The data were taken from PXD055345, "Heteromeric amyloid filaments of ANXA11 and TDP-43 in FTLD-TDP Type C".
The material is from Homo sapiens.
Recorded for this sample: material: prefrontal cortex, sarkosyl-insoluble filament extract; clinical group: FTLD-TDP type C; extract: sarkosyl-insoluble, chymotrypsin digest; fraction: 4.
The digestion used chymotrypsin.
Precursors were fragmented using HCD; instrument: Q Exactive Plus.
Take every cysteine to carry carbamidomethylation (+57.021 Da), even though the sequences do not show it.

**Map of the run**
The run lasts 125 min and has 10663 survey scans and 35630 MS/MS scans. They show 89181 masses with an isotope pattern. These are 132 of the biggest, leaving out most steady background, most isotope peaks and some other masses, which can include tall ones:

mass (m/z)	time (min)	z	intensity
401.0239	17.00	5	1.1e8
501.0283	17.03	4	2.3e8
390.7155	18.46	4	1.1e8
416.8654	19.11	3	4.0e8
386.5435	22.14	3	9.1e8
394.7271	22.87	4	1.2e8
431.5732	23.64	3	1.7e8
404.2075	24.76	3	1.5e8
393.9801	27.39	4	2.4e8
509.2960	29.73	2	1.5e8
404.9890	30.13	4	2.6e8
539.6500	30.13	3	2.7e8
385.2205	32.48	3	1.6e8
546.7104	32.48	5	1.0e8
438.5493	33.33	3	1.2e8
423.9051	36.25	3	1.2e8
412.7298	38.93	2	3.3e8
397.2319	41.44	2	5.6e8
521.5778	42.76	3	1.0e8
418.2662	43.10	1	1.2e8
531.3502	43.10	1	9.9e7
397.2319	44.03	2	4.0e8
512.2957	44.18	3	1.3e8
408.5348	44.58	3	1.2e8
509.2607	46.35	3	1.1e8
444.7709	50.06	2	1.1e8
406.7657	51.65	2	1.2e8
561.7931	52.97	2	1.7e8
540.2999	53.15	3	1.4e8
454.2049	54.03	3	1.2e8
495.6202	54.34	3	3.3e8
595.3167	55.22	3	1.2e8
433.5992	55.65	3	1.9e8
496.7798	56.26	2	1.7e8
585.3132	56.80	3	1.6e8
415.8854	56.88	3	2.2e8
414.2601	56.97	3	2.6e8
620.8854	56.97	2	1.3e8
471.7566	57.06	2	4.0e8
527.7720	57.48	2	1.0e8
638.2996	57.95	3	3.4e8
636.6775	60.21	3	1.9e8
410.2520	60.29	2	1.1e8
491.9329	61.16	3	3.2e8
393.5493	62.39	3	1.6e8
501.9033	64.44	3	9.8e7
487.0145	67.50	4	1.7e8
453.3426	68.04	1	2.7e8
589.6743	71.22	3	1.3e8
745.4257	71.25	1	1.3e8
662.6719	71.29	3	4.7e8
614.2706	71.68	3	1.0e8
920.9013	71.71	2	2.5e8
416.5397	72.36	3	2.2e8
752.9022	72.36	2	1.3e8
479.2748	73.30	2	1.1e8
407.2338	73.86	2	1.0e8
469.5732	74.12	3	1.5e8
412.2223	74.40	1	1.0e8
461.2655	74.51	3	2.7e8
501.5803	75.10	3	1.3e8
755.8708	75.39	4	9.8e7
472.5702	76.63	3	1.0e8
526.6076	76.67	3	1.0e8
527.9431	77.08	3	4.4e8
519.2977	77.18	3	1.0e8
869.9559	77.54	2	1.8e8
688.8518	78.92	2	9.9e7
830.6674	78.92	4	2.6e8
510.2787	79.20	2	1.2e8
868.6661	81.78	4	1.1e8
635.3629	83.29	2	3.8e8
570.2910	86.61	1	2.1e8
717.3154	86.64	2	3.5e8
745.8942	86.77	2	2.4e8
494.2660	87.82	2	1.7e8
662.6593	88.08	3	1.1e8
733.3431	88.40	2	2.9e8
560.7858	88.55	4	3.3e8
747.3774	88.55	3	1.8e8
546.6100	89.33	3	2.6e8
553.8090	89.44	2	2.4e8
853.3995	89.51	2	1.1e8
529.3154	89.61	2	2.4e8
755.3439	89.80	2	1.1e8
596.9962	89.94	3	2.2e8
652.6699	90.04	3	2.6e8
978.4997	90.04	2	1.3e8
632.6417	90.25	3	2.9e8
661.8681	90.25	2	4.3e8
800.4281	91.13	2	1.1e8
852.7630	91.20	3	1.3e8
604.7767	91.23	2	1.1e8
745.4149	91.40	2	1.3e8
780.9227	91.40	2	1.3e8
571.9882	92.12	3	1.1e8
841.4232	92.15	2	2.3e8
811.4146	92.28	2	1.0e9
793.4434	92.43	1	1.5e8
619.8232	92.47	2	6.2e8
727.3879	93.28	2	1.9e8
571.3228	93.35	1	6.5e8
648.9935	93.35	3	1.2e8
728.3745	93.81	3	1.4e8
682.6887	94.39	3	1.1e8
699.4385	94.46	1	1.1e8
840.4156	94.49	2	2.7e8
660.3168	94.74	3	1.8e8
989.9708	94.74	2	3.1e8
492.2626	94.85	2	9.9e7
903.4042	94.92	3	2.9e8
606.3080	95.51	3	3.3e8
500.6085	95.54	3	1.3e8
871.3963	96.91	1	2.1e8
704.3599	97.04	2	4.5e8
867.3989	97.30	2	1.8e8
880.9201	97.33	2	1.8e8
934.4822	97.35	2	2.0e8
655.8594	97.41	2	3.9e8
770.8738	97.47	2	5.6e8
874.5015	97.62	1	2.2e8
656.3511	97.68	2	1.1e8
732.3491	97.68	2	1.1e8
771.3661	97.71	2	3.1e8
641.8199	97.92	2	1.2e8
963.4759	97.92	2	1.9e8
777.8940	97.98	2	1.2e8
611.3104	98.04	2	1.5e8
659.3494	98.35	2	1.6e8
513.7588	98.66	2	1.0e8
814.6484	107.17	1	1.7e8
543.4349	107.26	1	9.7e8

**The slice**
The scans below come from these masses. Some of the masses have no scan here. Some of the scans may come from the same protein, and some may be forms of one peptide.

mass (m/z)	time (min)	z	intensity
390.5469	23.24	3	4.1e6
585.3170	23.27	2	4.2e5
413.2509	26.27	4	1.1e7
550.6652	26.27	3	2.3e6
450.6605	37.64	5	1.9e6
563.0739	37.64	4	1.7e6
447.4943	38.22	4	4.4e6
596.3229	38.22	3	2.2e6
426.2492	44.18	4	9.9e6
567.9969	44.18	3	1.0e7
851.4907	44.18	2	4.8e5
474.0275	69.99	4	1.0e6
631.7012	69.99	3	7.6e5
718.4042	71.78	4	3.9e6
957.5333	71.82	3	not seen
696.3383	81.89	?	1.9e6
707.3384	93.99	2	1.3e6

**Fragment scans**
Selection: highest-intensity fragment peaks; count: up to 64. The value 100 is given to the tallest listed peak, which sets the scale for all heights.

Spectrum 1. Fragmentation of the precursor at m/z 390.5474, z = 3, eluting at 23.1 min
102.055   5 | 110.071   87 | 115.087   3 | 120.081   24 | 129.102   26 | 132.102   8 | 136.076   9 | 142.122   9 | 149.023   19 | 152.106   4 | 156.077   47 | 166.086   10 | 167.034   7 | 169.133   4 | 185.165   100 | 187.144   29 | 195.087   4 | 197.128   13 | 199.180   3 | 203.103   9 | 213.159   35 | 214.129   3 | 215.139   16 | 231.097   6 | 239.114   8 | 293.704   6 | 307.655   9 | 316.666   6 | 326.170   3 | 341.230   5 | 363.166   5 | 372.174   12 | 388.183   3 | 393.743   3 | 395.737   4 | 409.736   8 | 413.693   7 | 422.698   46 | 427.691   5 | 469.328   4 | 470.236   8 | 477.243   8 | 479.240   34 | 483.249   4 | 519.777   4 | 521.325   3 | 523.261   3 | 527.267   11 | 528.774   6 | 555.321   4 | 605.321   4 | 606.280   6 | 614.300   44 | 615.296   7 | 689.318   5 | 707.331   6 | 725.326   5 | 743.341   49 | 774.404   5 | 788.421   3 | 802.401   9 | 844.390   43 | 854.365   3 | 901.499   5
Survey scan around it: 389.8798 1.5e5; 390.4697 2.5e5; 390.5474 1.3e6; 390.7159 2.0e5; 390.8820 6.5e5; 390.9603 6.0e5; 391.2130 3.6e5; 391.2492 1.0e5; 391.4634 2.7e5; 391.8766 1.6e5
Peaks accounted for: y1 +H at 156.077; y5 at 527.267; y6 +S at 614.300; y6 2+ at 307.655; y7 +E at 743.341; y7 2+ at 372.174; y8 +T at 844.390; y8 2+ at 422.698; y9 2+ +L at 479.240; y10 2+ +V at 528.774; b2 +IV at 213.159; y7-H2O at 725.326; y7-H2O 2+ at 363.166; y8-H2O 2+ at 413.693; y9-H2O 2+ at 470.236; a2 at 185.165; int LT-CO at 187.144; int LT-H2O at 197.128; int TE-CO at 203.103; int GR at 214.129; int LT at 215.139; int TE at 231.097; E immonium at 102.055; H immonium at 110.071
Peptide call: IVLTESGRSAH (prob. 0.99)

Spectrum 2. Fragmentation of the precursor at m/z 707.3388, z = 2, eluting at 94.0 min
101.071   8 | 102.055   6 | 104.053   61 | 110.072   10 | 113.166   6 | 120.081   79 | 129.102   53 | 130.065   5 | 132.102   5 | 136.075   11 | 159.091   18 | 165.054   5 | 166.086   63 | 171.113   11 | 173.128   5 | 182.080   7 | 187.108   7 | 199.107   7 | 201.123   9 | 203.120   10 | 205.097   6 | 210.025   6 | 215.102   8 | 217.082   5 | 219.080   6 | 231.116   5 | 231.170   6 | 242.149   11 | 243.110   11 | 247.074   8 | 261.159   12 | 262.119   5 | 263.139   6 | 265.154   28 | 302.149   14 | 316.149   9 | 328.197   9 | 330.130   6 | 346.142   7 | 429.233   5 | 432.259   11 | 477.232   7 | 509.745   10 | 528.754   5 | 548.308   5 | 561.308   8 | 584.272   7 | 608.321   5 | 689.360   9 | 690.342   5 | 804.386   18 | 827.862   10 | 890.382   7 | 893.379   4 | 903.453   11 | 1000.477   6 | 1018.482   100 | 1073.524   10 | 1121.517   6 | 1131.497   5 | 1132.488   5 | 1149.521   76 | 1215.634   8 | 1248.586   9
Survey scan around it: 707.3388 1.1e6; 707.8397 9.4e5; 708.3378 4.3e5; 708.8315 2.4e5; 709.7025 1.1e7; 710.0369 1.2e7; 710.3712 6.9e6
Peaks accounted for: y1 +F at 166.086; y2 +V at 265.154; b4 at 432.259; b6 +EQ at 689.360; b7 +D at 804.386; b8 +V at 903.453; b9 +D at 1018.482; b9 2+ at 509.745; b10 +M at 1149.521; b11 +V at 1248.586; b9-H2O at 1000.477; b10-NH3 at 1132.488; int DV-CO at 187.108; int MV-CO at 203.120; int FG at 205.097; int DV at 215.102; int DM-CO at 219.080; int MV at 231.116; int DM at 247.074; int DVD at 330.130; int VDM at 346.142; Q immonium at 101.071; E immonium at 102.055; M immonium at 104.053; F immonium at 120.081
Peptide call: KFGVEQDVDMVF (prob. 0.99)

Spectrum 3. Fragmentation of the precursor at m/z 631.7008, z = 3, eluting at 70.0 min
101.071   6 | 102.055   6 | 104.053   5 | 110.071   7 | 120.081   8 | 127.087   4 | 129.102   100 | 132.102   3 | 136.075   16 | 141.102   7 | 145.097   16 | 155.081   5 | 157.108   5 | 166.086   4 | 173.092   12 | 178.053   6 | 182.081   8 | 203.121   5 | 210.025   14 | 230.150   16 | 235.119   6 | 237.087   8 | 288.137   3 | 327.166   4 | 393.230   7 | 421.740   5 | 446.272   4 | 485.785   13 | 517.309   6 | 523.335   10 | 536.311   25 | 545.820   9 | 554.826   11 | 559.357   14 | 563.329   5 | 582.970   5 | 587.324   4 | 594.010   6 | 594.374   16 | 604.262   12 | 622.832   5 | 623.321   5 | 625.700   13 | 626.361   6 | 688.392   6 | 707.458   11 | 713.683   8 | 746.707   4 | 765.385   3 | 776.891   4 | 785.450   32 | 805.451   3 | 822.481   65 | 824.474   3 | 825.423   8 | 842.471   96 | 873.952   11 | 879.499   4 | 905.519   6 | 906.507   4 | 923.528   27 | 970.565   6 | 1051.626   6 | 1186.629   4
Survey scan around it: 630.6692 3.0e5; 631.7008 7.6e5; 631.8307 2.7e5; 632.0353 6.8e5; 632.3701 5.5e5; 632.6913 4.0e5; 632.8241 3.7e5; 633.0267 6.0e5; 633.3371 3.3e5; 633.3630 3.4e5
Peaks accounted for: y1 +L at 132.102; y4 +RTG at 446.272; y5 +I at 559.357; y6 +E at 688.392; y7 +P at 785.450; y7 2+ at 393.230; y8 +G at 842.471; y8 2+ at 421.740; y9 +K at 970.565; y9 2+ at 485.785; y10 2+ +T at 536.311; y11 +D at 1186.629; b5 at 523.335; b6 +A at 594.374; b7 +L at 707.458; b8 +D at 822.481; b9 +T at 923.528; b10 +K at 1051.626; b11 2+ +G at 554.826; b8-NH3 at 805.451; b9-H2O at 905.519; b9-NH3 at 906.507; b10-H2O 2+ at 517.309; b11-H2O 2+ at 545.820; precursor-H2O 3+ at 625.700; int GP-CO at 127.087; int GP at 155.081; int TK at 230.150; E immonium at 102.055
Peptide call: RPVAVALDTKGPEIRTGL (prob. 0.99)

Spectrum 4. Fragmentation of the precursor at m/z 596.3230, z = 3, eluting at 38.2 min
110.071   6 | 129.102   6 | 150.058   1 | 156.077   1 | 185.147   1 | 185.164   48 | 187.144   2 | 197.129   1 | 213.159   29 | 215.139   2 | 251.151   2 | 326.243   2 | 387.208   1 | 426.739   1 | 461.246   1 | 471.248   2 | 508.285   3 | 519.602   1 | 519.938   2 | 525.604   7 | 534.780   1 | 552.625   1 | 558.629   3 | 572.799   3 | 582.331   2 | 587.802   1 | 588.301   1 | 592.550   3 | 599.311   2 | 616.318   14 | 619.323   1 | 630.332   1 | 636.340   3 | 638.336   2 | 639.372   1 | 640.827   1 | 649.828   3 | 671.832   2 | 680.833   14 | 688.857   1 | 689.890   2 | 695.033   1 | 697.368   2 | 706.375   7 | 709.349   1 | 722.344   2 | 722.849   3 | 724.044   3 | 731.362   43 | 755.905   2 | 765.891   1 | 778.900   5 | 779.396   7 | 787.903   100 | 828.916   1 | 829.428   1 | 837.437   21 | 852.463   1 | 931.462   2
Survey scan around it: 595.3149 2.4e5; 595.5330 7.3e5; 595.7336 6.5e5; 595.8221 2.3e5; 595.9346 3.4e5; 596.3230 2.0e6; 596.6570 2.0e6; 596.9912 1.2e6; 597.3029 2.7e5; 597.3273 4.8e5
Relative to scan 1, the neutral mass is about 617.33 Da heavier. Recurring here: that scan's b2. Moved by the same mass, divided by the ion's charge: scan 1's y6 2+ to 616.318 (y11 2+ here), y7 2+ to 680.833 (y12 2+ here), y8 2+ to 731.362 (y13 2+ here), y9 2+ to 787.903 (y14 2+ here), y10 2+ to 837.437 (y15 2+ here).
Peaks accounted for: y4 at 508.285; y5 +Q at 636.340; y6 2+ +H at 387.208; y8 +SA at 931.462; y10 2+ +GR at 572.799; y11 2+ +S at 616.318; y12 2+ +E at 680.833; y13 2+ +T at 731.362; y14 2+ +L at 787.903; y14 3+ at 525.604; y15 2+ +V at 837.437; y15 3+ at 558.629; b2 +IV at 213.159; b3 +L at 326.243; y5-NH3 at 619.323; y12-H2O 2+ at 671.832; y13-NH3 2+ at 722.849; y14-H2O 2+ at 778.900; y14-NH3 2+ at 779.396; y15-NH3 2+ at 828.916; a2 at 185.164; int LT-CO at 187.144; int LT-H2O at 197.129; int LT at 215.139; H immonium at 110.071
Peptide call: IVLTESGRSAHQVARY (prob. 0.99)

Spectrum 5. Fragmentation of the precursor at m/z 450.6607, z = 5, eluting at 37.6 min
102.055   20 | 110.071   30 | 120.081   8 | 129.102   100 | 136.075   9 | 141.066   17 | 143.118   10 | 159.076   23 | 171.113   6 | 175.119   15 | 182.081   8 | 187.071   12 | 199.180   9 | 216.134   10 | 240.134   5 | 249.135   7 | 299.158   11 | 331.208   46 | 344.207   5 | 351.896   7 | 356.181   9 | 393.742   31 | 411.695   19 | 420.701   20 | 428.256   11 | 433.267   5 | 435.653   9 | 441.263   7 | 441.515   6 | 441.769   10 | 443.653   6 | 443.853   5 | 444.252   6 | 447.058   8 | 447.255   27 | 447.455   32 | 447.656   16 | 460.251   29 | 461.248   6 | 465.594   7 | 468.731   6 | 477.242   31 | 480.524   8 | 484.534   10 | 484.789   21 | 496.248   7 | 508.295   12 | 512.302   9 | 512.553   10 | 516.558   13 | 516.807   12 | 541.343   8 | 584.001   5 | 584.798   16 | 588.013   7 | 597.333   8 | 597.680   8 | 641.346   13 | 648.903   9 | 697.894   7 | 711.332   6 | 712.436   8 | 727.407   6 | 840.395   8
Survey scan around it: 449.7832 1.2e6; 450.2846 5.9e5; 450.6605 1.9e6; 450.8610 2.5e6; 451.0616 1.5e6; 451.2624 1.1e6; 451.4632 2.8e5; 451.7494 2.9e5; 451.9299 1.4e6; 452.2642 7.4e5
Peaks accounted for: y1 +R at 175.119; y3 +GV at 331.208; y4 +E at 460.251; y5 2+ +H at 299.158; y6 2+ +N at 356.181; y7 +E at 840.395; y7 2+ at 420.701; y8 2+ +I at 477.242; y10 2+ +SK at 584.798; y11 2+ +I at 641.346; y12 2+ +I at 697.894; y12 3+ at 465.594; y13 3+ +K at 508.295; y15 3+ +NI at 584.001; b2 +GE at 187.071; b7 at 727.407; b8 2+ +K at 428.256; b10 2+ +II at 541.343; b12 2+ +SK at 648.903; y7-H2O 2+ at 411.695; y8-NH3 2+ at 468.731; a2 at 159.076; precursor-H2O 5+ at 447.058; precursor-NH3 5+ at 447.255; int SK at 216.134; E immonium at 102.055; H immonium at 110.071; precursor-NH3 5+ 13C at 447.455; precursor-NH3 5+ 13C2 at 447.656
Peptide call: GEKGKNIKIISKIENHEGVR (prob. 0.99)

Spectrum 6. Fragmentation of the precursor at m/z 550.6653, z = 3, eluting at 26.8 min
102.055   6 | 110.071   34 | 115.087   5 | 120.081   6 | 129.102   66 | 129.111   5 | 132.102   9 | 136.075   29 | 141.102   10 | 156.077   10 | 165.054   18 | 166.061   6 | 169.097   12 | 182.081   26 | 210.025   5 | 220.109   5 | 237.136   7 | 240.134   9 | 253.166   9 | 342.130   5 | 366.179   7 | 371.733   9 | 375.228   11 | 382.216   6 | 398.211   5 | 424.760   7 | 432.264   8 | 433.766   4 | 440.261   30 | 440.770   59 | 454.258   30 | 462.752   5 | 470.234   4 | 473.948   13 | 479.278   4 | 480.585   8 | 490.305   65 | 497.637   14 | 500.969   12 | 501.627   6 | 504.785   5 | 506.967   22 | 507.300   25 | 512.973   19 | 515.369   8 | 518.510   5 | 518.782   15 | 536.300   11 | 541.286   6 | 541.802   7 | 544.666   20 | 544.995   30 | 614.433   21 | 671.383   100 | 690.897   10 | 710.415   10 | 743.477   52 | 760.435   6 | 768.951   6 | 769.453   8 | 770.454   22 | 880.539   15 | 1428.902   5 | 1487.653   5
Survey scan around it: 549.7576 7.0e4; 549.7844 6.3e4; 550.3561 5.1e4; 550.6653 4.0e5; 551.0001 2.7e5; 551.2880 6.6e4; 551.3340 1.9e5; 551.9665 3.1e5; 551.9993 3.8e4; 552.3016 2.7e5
Peaks accounted for: y1 +L at 132.102; y4 +RKV at 515.369; y5 +V at 614.433; y6 +E at 743.477; y7 +H at 880.539; y7 2+ at 440.770; y8 2+ +V at 490.305; y12 2+ at 690.897; y13 2+ +R at 768.951; y13 3+ at 512.973; b6 at 671.383; b7 +V at 770.454; b8 2+ +H at 454.258; b9 2+ +E at 518.782; b12 2+ +VRK at 710.415; y7-NH3 2+ at 432.264; y13-NH3 2+ at 760.435; b2-NH3 at 253.166; precursor-H2O 3+ at 544.666; precursor-NH3 3+ at 544.995; int VH at 237.136; int VHE at 366.179; E immonium at 102.055; H immonium at 110.071; y13 2+ 13C at 769.453
Peptide call: IRKASDVHEVRKVL (prob. 0.99)

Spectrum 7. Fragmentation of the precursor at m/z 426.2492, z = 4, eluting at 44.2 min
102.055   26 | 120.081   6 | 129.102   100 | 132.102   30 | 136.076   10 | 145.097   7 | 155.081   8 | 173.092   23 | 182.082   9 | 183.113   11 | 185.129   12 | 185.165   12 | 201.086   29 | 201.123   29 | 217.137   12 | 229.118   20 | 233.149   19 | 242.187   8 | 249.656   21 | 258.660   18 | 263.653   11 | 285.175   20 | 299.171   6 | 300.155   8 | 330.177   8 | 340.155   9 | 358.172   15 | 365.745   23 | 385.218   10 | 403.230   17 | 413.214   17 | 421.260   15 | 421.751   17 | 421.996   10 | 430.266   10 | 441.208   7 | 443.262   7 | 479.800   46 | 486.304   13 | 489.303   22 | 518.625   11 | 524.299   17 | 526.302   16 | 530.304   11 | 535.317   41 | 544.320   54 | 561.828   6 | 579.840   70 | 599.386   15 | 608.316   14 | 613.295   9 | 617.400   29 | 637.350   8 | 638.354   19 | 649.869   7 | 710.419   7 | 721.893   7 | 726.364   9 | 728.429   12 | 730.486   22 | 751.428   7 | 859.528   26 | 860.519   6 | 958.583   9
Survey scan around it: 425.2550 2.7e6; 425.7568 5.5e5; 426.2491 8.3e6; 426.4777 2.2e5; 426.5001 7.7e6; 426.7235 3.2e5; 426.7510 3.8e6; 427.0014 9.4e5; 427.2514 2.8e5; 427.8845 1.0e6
Peaks accounted for: y1 +L at 132.102; y2 +T at 233.149; y5 +KGA at 489.303; y6 +K at 617.400; y7 +L at 730.486; y7 2+ at 365.745; y8 +E at 859.528; y8 2+ at 430.266; y9 2+ +V at 479.800; y11 2+ +AE at 579.840; y16 3+ at 530.304; b2 +IK at 242.187; b5 +GSG at 443.262; b16 3+ at 524.299; y6-H2O at 599.386; y8-H2O 2+ at 421.260; y10-H2O 2+ at 535.317; y13-H2O 2+ at 649.869; y15-H2O 2+ at 721.893; b6-H2O at 526.302; b6-H2O 2+ at 263.653; b7-H2O 2+ at 299.171; precursor-H2O 4+ at 421.751; precursor-NH3 4+ at 421.996; int TA-CO at 145.097; int TA-H2O at 155.081; int TA at 173.092; int AE at 201.086; int EV-CO at 201.123; int EV at 229.118; int AEV at 300.155; int KGSG at 330.177; E immonium at 102.055
Peptide call: IKGSGTAEVELKKGATL (prob. 0.99)

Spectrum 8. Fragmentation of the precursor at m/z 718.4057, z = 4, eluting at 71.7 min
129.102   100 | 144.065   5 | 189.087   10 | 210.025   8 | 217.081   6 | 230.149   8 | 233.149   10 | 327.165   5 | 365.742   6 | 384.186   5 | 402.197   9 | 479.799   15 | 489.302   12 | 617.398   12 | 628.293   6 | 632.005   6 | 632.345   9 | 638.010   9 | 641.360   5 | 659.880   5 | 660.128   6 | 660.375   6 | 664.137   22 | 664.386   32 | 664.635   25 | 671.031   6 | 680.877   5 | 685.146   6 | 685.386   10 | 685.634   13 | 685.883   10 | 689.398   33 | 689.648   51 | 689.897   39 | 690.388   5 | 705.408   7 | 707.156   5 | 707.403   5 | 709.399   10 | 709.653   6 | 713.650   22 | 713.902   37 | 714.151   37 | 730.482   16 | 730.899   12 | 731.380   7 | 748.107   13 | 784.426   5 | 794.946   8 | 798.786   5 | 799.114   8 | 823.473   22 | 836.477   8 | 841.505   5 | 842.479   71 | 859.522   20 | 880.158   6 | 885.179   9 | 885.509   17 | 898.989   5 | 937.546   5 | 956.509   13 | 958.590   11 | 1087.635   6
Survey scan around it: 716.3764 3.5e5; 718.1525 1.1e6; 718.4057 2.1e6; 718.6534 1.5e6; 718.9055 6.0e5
Peaks accounted for: y2 +TL at 233.149; y5 +KGA at 489.302; y6 +K at 617.398; y7 +L at 730.482; y7 2+ at 365.742; y8 +E at 859.522; y9 +V at 958.590; y9 2+ at 479.799; y10 +E at 1087.635; y15 2+ at 730.899; y16 2+ +K at 794.946; y22 3+ at 748.107; y24 3+ +PE at 823.473; y25 3+ +G at 842.479; y26 3+ +K at 885.179; y26 4+ at 664.137; y27 4+ +T at 689.398; b2 +DT at 217.081; b4 +KG at 402.197; b6 +PE at 628.293; b12 2+ at 641.360; b13 2+ +K at 705.408; b19 2+ at 956.509; b19 3+ at 638.010; b20 3+ +V at 671.031; y8-H2O at 841.505; b3-H2O at 327.165; b4-H2O at 384.186; a2 at 189.087; precursor-H2O 4+ at 713.650; precursor-NH3 4+ at 713.902; int TK at 230.149; y26 4+ 13C at 664.386; y26 4+ 13C2 at 664.635; y27 4+ 13C at 689.648; y27 4+ 13C2 at 689.897; precursor-NH3 4+ 13C at 714.151; y26 3+ 13C at 885.509
Peptide call: DTKGPEIRTGLIKGSGTAEVELKKGATL isolated at M+1 (prob. 0.90)

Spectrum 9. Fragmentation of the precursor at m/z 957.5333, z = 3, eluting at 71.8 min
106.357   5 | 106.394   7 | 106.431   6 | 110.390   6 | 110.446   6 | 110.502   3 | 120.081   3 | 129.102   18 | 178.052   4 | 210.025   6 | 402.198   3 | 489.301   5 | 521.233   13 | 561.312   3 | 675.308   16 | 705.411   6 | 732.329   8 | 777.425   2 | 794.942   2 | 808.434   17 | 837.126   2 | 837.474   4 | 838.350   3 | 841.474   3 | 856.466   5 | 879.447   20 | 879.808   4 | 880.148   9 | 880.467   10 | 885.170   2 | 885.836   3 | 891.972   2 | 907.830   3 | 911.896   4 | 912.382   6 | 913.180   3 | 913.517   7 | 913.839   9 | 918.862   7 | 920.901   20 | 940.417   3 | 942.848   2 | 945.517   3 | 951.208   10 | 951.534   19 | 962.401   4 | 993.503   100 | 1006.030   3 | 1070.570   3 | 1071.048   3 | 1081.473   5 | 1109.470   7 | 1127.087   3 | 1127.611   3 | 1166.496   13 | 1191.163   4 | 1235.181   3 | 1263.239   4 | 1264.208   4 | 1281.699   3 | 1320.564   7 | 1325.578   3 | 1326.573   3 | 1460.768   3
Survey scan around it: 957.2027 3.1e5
Peaks accounted for: y5 at 489.301; y15 at 1460.768; y16 2+ +K at 794.942; y25 2+ at 1263.239; y26 3+ +K at 885.170; b4 at 402.198; b12 at 1281.699; b13 2+ +K at 705.411; b15 2+ +GS at 777.425; b17 2+ +GT at 856.466; b18 2+ +A at 891.972; b20 2+ +EV at 1006.030; b21 2+ +E at 1070.570; b22 2+ +L at 1127.087; b23 2+ +K at 1191.163; b8-H2O at 879.447; b8-NH3 at 880.467; precursor-H2O 3+ at 951.208; precursor-NH3 3+ at 951.534
Peptide call: DTKGPEIRTGLIKGSGTAEVELKKGATL isolated at M+1 (prob. 0.90)

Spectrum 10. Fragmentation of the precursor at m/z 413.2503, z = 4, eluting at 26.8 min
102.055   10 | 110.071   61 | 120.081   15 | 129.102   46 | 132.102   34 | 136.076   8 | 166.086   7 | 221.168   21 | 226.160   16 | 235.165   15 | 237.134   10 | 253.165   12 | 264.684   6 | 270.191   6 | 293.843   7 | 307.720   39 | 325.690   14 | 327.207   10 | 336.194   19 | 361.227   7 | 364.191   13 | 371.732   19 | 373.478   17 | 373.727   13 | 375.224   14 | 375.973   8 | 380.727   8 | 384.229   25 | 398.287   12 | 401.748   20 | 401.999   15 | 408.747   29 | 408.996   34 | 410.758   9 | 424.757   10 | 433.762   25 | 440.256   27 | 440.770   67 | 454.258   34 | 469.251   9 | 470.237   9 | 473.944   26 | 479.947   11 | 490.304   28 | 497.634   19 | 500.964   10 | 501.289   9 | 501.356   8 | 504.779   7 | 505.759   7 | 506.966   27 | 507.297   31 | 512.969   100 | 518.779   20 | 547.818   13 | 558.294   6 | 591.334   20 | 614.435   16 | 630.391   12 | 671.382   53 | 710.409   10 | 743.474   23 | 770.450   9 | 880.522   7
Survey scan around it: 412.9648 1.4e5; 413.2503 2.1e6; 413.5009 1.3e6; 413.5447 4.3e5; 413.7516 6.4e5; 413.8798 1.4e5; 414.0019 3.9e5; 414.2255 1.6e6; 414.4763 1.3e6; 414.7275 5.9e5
Same neutral mass as scan 6, at another charge and at about the same time. Recurring here: scan 6's b9 2+, b12 2+, y1, y5, y6, y7 2+, y8 2+ and y13 3+.
Peaks accounted for: y1 +L at 132.102; y5 at 614.435; y5 2+ at 307.720; y6 +E at 743.474; y7 2+ +H at 440.770; y8 2+ +V at 490.304; y8 3+ at 327.207; y9 2+ +D at 547.818; y10 2+ +S at 591.334; y13 3+ +RKA at 512.969; b2 +IR at 270.191; b3 +K at 398.287; b4 2+ +A at 235.165; b6 +SD at 671.382; b6 2+ at 336.194; b7 +V at 770.450; b8 2+ +H at 454.258; b9 2+ +E at 518.779; b12 2+ +VRK at 710.409; b12 3+ at 473.944; b13 3+ +V at 506.966; b2-NH3 at 253.165; b4-H2O 2+ at 226.160; precursor-H2O 4+ at 408.747; precursor-NH3 4+ at 408.996; int VH at 237.134; E immonium at 102.055; H immonium at 110.071; b13 3+ 13C at 507.297
Peptide call: IRKASDVHEVRKVL (prob. 0.99)

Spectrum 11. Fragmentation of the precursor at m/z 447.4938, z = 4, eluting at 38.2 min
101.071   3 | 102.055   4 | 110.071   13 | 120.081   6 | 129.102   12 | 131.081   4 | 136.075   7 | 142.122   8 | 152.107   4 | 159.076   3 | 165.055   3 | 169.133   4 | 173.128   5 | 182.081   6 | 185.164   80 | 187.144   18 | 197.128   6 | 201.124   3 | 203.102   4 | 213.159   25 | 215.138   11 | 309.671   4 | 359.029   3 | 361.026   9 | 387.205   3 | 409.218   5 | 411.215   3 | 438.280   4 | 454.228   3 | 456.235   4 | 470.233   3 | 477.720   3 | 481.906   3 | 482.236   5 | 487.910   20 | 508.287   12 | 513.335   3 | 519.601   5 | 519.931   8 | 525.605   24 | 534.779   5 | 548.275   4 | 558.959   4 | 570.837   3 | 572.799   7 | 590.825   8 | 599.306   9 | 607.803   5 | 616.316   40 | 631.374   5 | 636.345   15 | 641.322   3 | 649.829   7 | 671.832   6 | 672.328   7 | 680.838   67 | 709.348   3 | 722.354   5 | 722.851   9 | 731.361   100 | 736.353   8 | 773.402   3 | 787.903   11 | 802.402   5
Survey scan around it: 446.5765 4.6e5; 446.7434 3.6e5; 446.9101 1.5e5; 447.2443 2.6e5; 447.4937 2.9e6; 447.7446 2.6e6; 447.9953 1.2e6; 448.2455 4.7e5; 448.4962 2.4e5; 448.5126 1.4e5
The same neutral mass as scan 4, at another charge and at about the same time. The peaks in common include scan 4's y5, y6 2+, y10 2+, y11 2+, y12 2+, y13 2+, y14 2+ and y14 3+.
Peaks accounted for: y1 +Y at 182.081; y3 +AR at 409.218; y4 +V at 508.287; y5 +Q at 636.345; y6 +H at 773.402; y6 2+ at 387.205; y10 2+ at 572.799; y11 2+ +S at 616.316; y11 3+ at 411.215; y12 2+ +E at 680.838; y12 3+ at 454.228; y13 2+ +T at 731.361; y13 3+ at 487.910; y14 2+ +L at 787.903; y14 3+ at 525.605; b2 +IV at 213.159; y11-NH3 2+ at 607.803; y12-H2O 2+ at 671.832; y12-NH3 2+ at 672.328; y13-H2O 2+ at 722.354; y13-NH3 2+ at 722.851; a2 at 185.164; int SA-CO at 131.081; int SA at 159.076; int LT-CO at 187.144; int LT-H2O at 197.128; int LT at 215.138; Q immonium at 101.071; E immonium at 102.055; H immonium at 110.071; Y immonium at 136.075
Peptide call: IVLTESGRSAHQVARY (prob. 0.99)

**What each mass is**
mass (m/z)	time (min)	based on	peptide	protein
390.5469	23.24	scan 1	IVLTESGRSAH	a variant or close relative of PKM
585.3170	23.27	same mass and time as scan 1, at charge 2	IVLTESGRSAH	a variant or close relative of PKM
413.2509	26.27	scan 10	IRKASDVHEVRKVL	PKM
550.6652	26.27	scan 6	IRKASDVHEVRKVL	PKM
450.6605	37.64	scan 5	GEKGKNIKIISKIENHEGVR	PKM
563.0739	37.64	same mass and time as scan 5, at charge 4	GEKGKNIKIISKIENHEGVR	PKM
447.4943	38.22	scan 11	IVLTESGRSAHQVARY	a variant or close relative of PKM
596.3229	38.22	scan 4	IVLTESGRSAHQVARY	a variant or close relative of PKM
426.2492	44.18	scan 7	IKGSGTAEVELKKGATL	PKM
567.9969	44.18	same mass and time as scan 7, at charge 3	IKGSGTAEVELKKGATL	PKM
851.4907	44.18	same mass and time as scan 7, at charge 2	IKGSGTAEVELKKGATL	PKM
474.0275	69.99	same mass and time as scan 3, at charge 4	RPVAVALDTKGPEIRTGL	PKM
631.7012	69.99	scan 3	RPVAVALDTKGPEIRTGL	PKM
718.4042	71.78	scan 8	DTKGPEIRTGLIKGSGTAEVELKKGATL isolated at M+1	PKM
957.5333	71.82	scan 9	DTKGPEIRTGLIKGSGTAEVELKKGATL isolated at M+1	PKM
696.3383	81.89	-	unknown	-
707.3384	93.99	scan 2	KFGVEQDVDMVF	PKM

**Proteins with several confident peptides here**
- Scans 1, 2, 3, 4, 5, 6, 7, 8, 9, 10 and 11: 8 peptides of Pyruvate kinase PKM (PKM, P14618) or of its close relatives.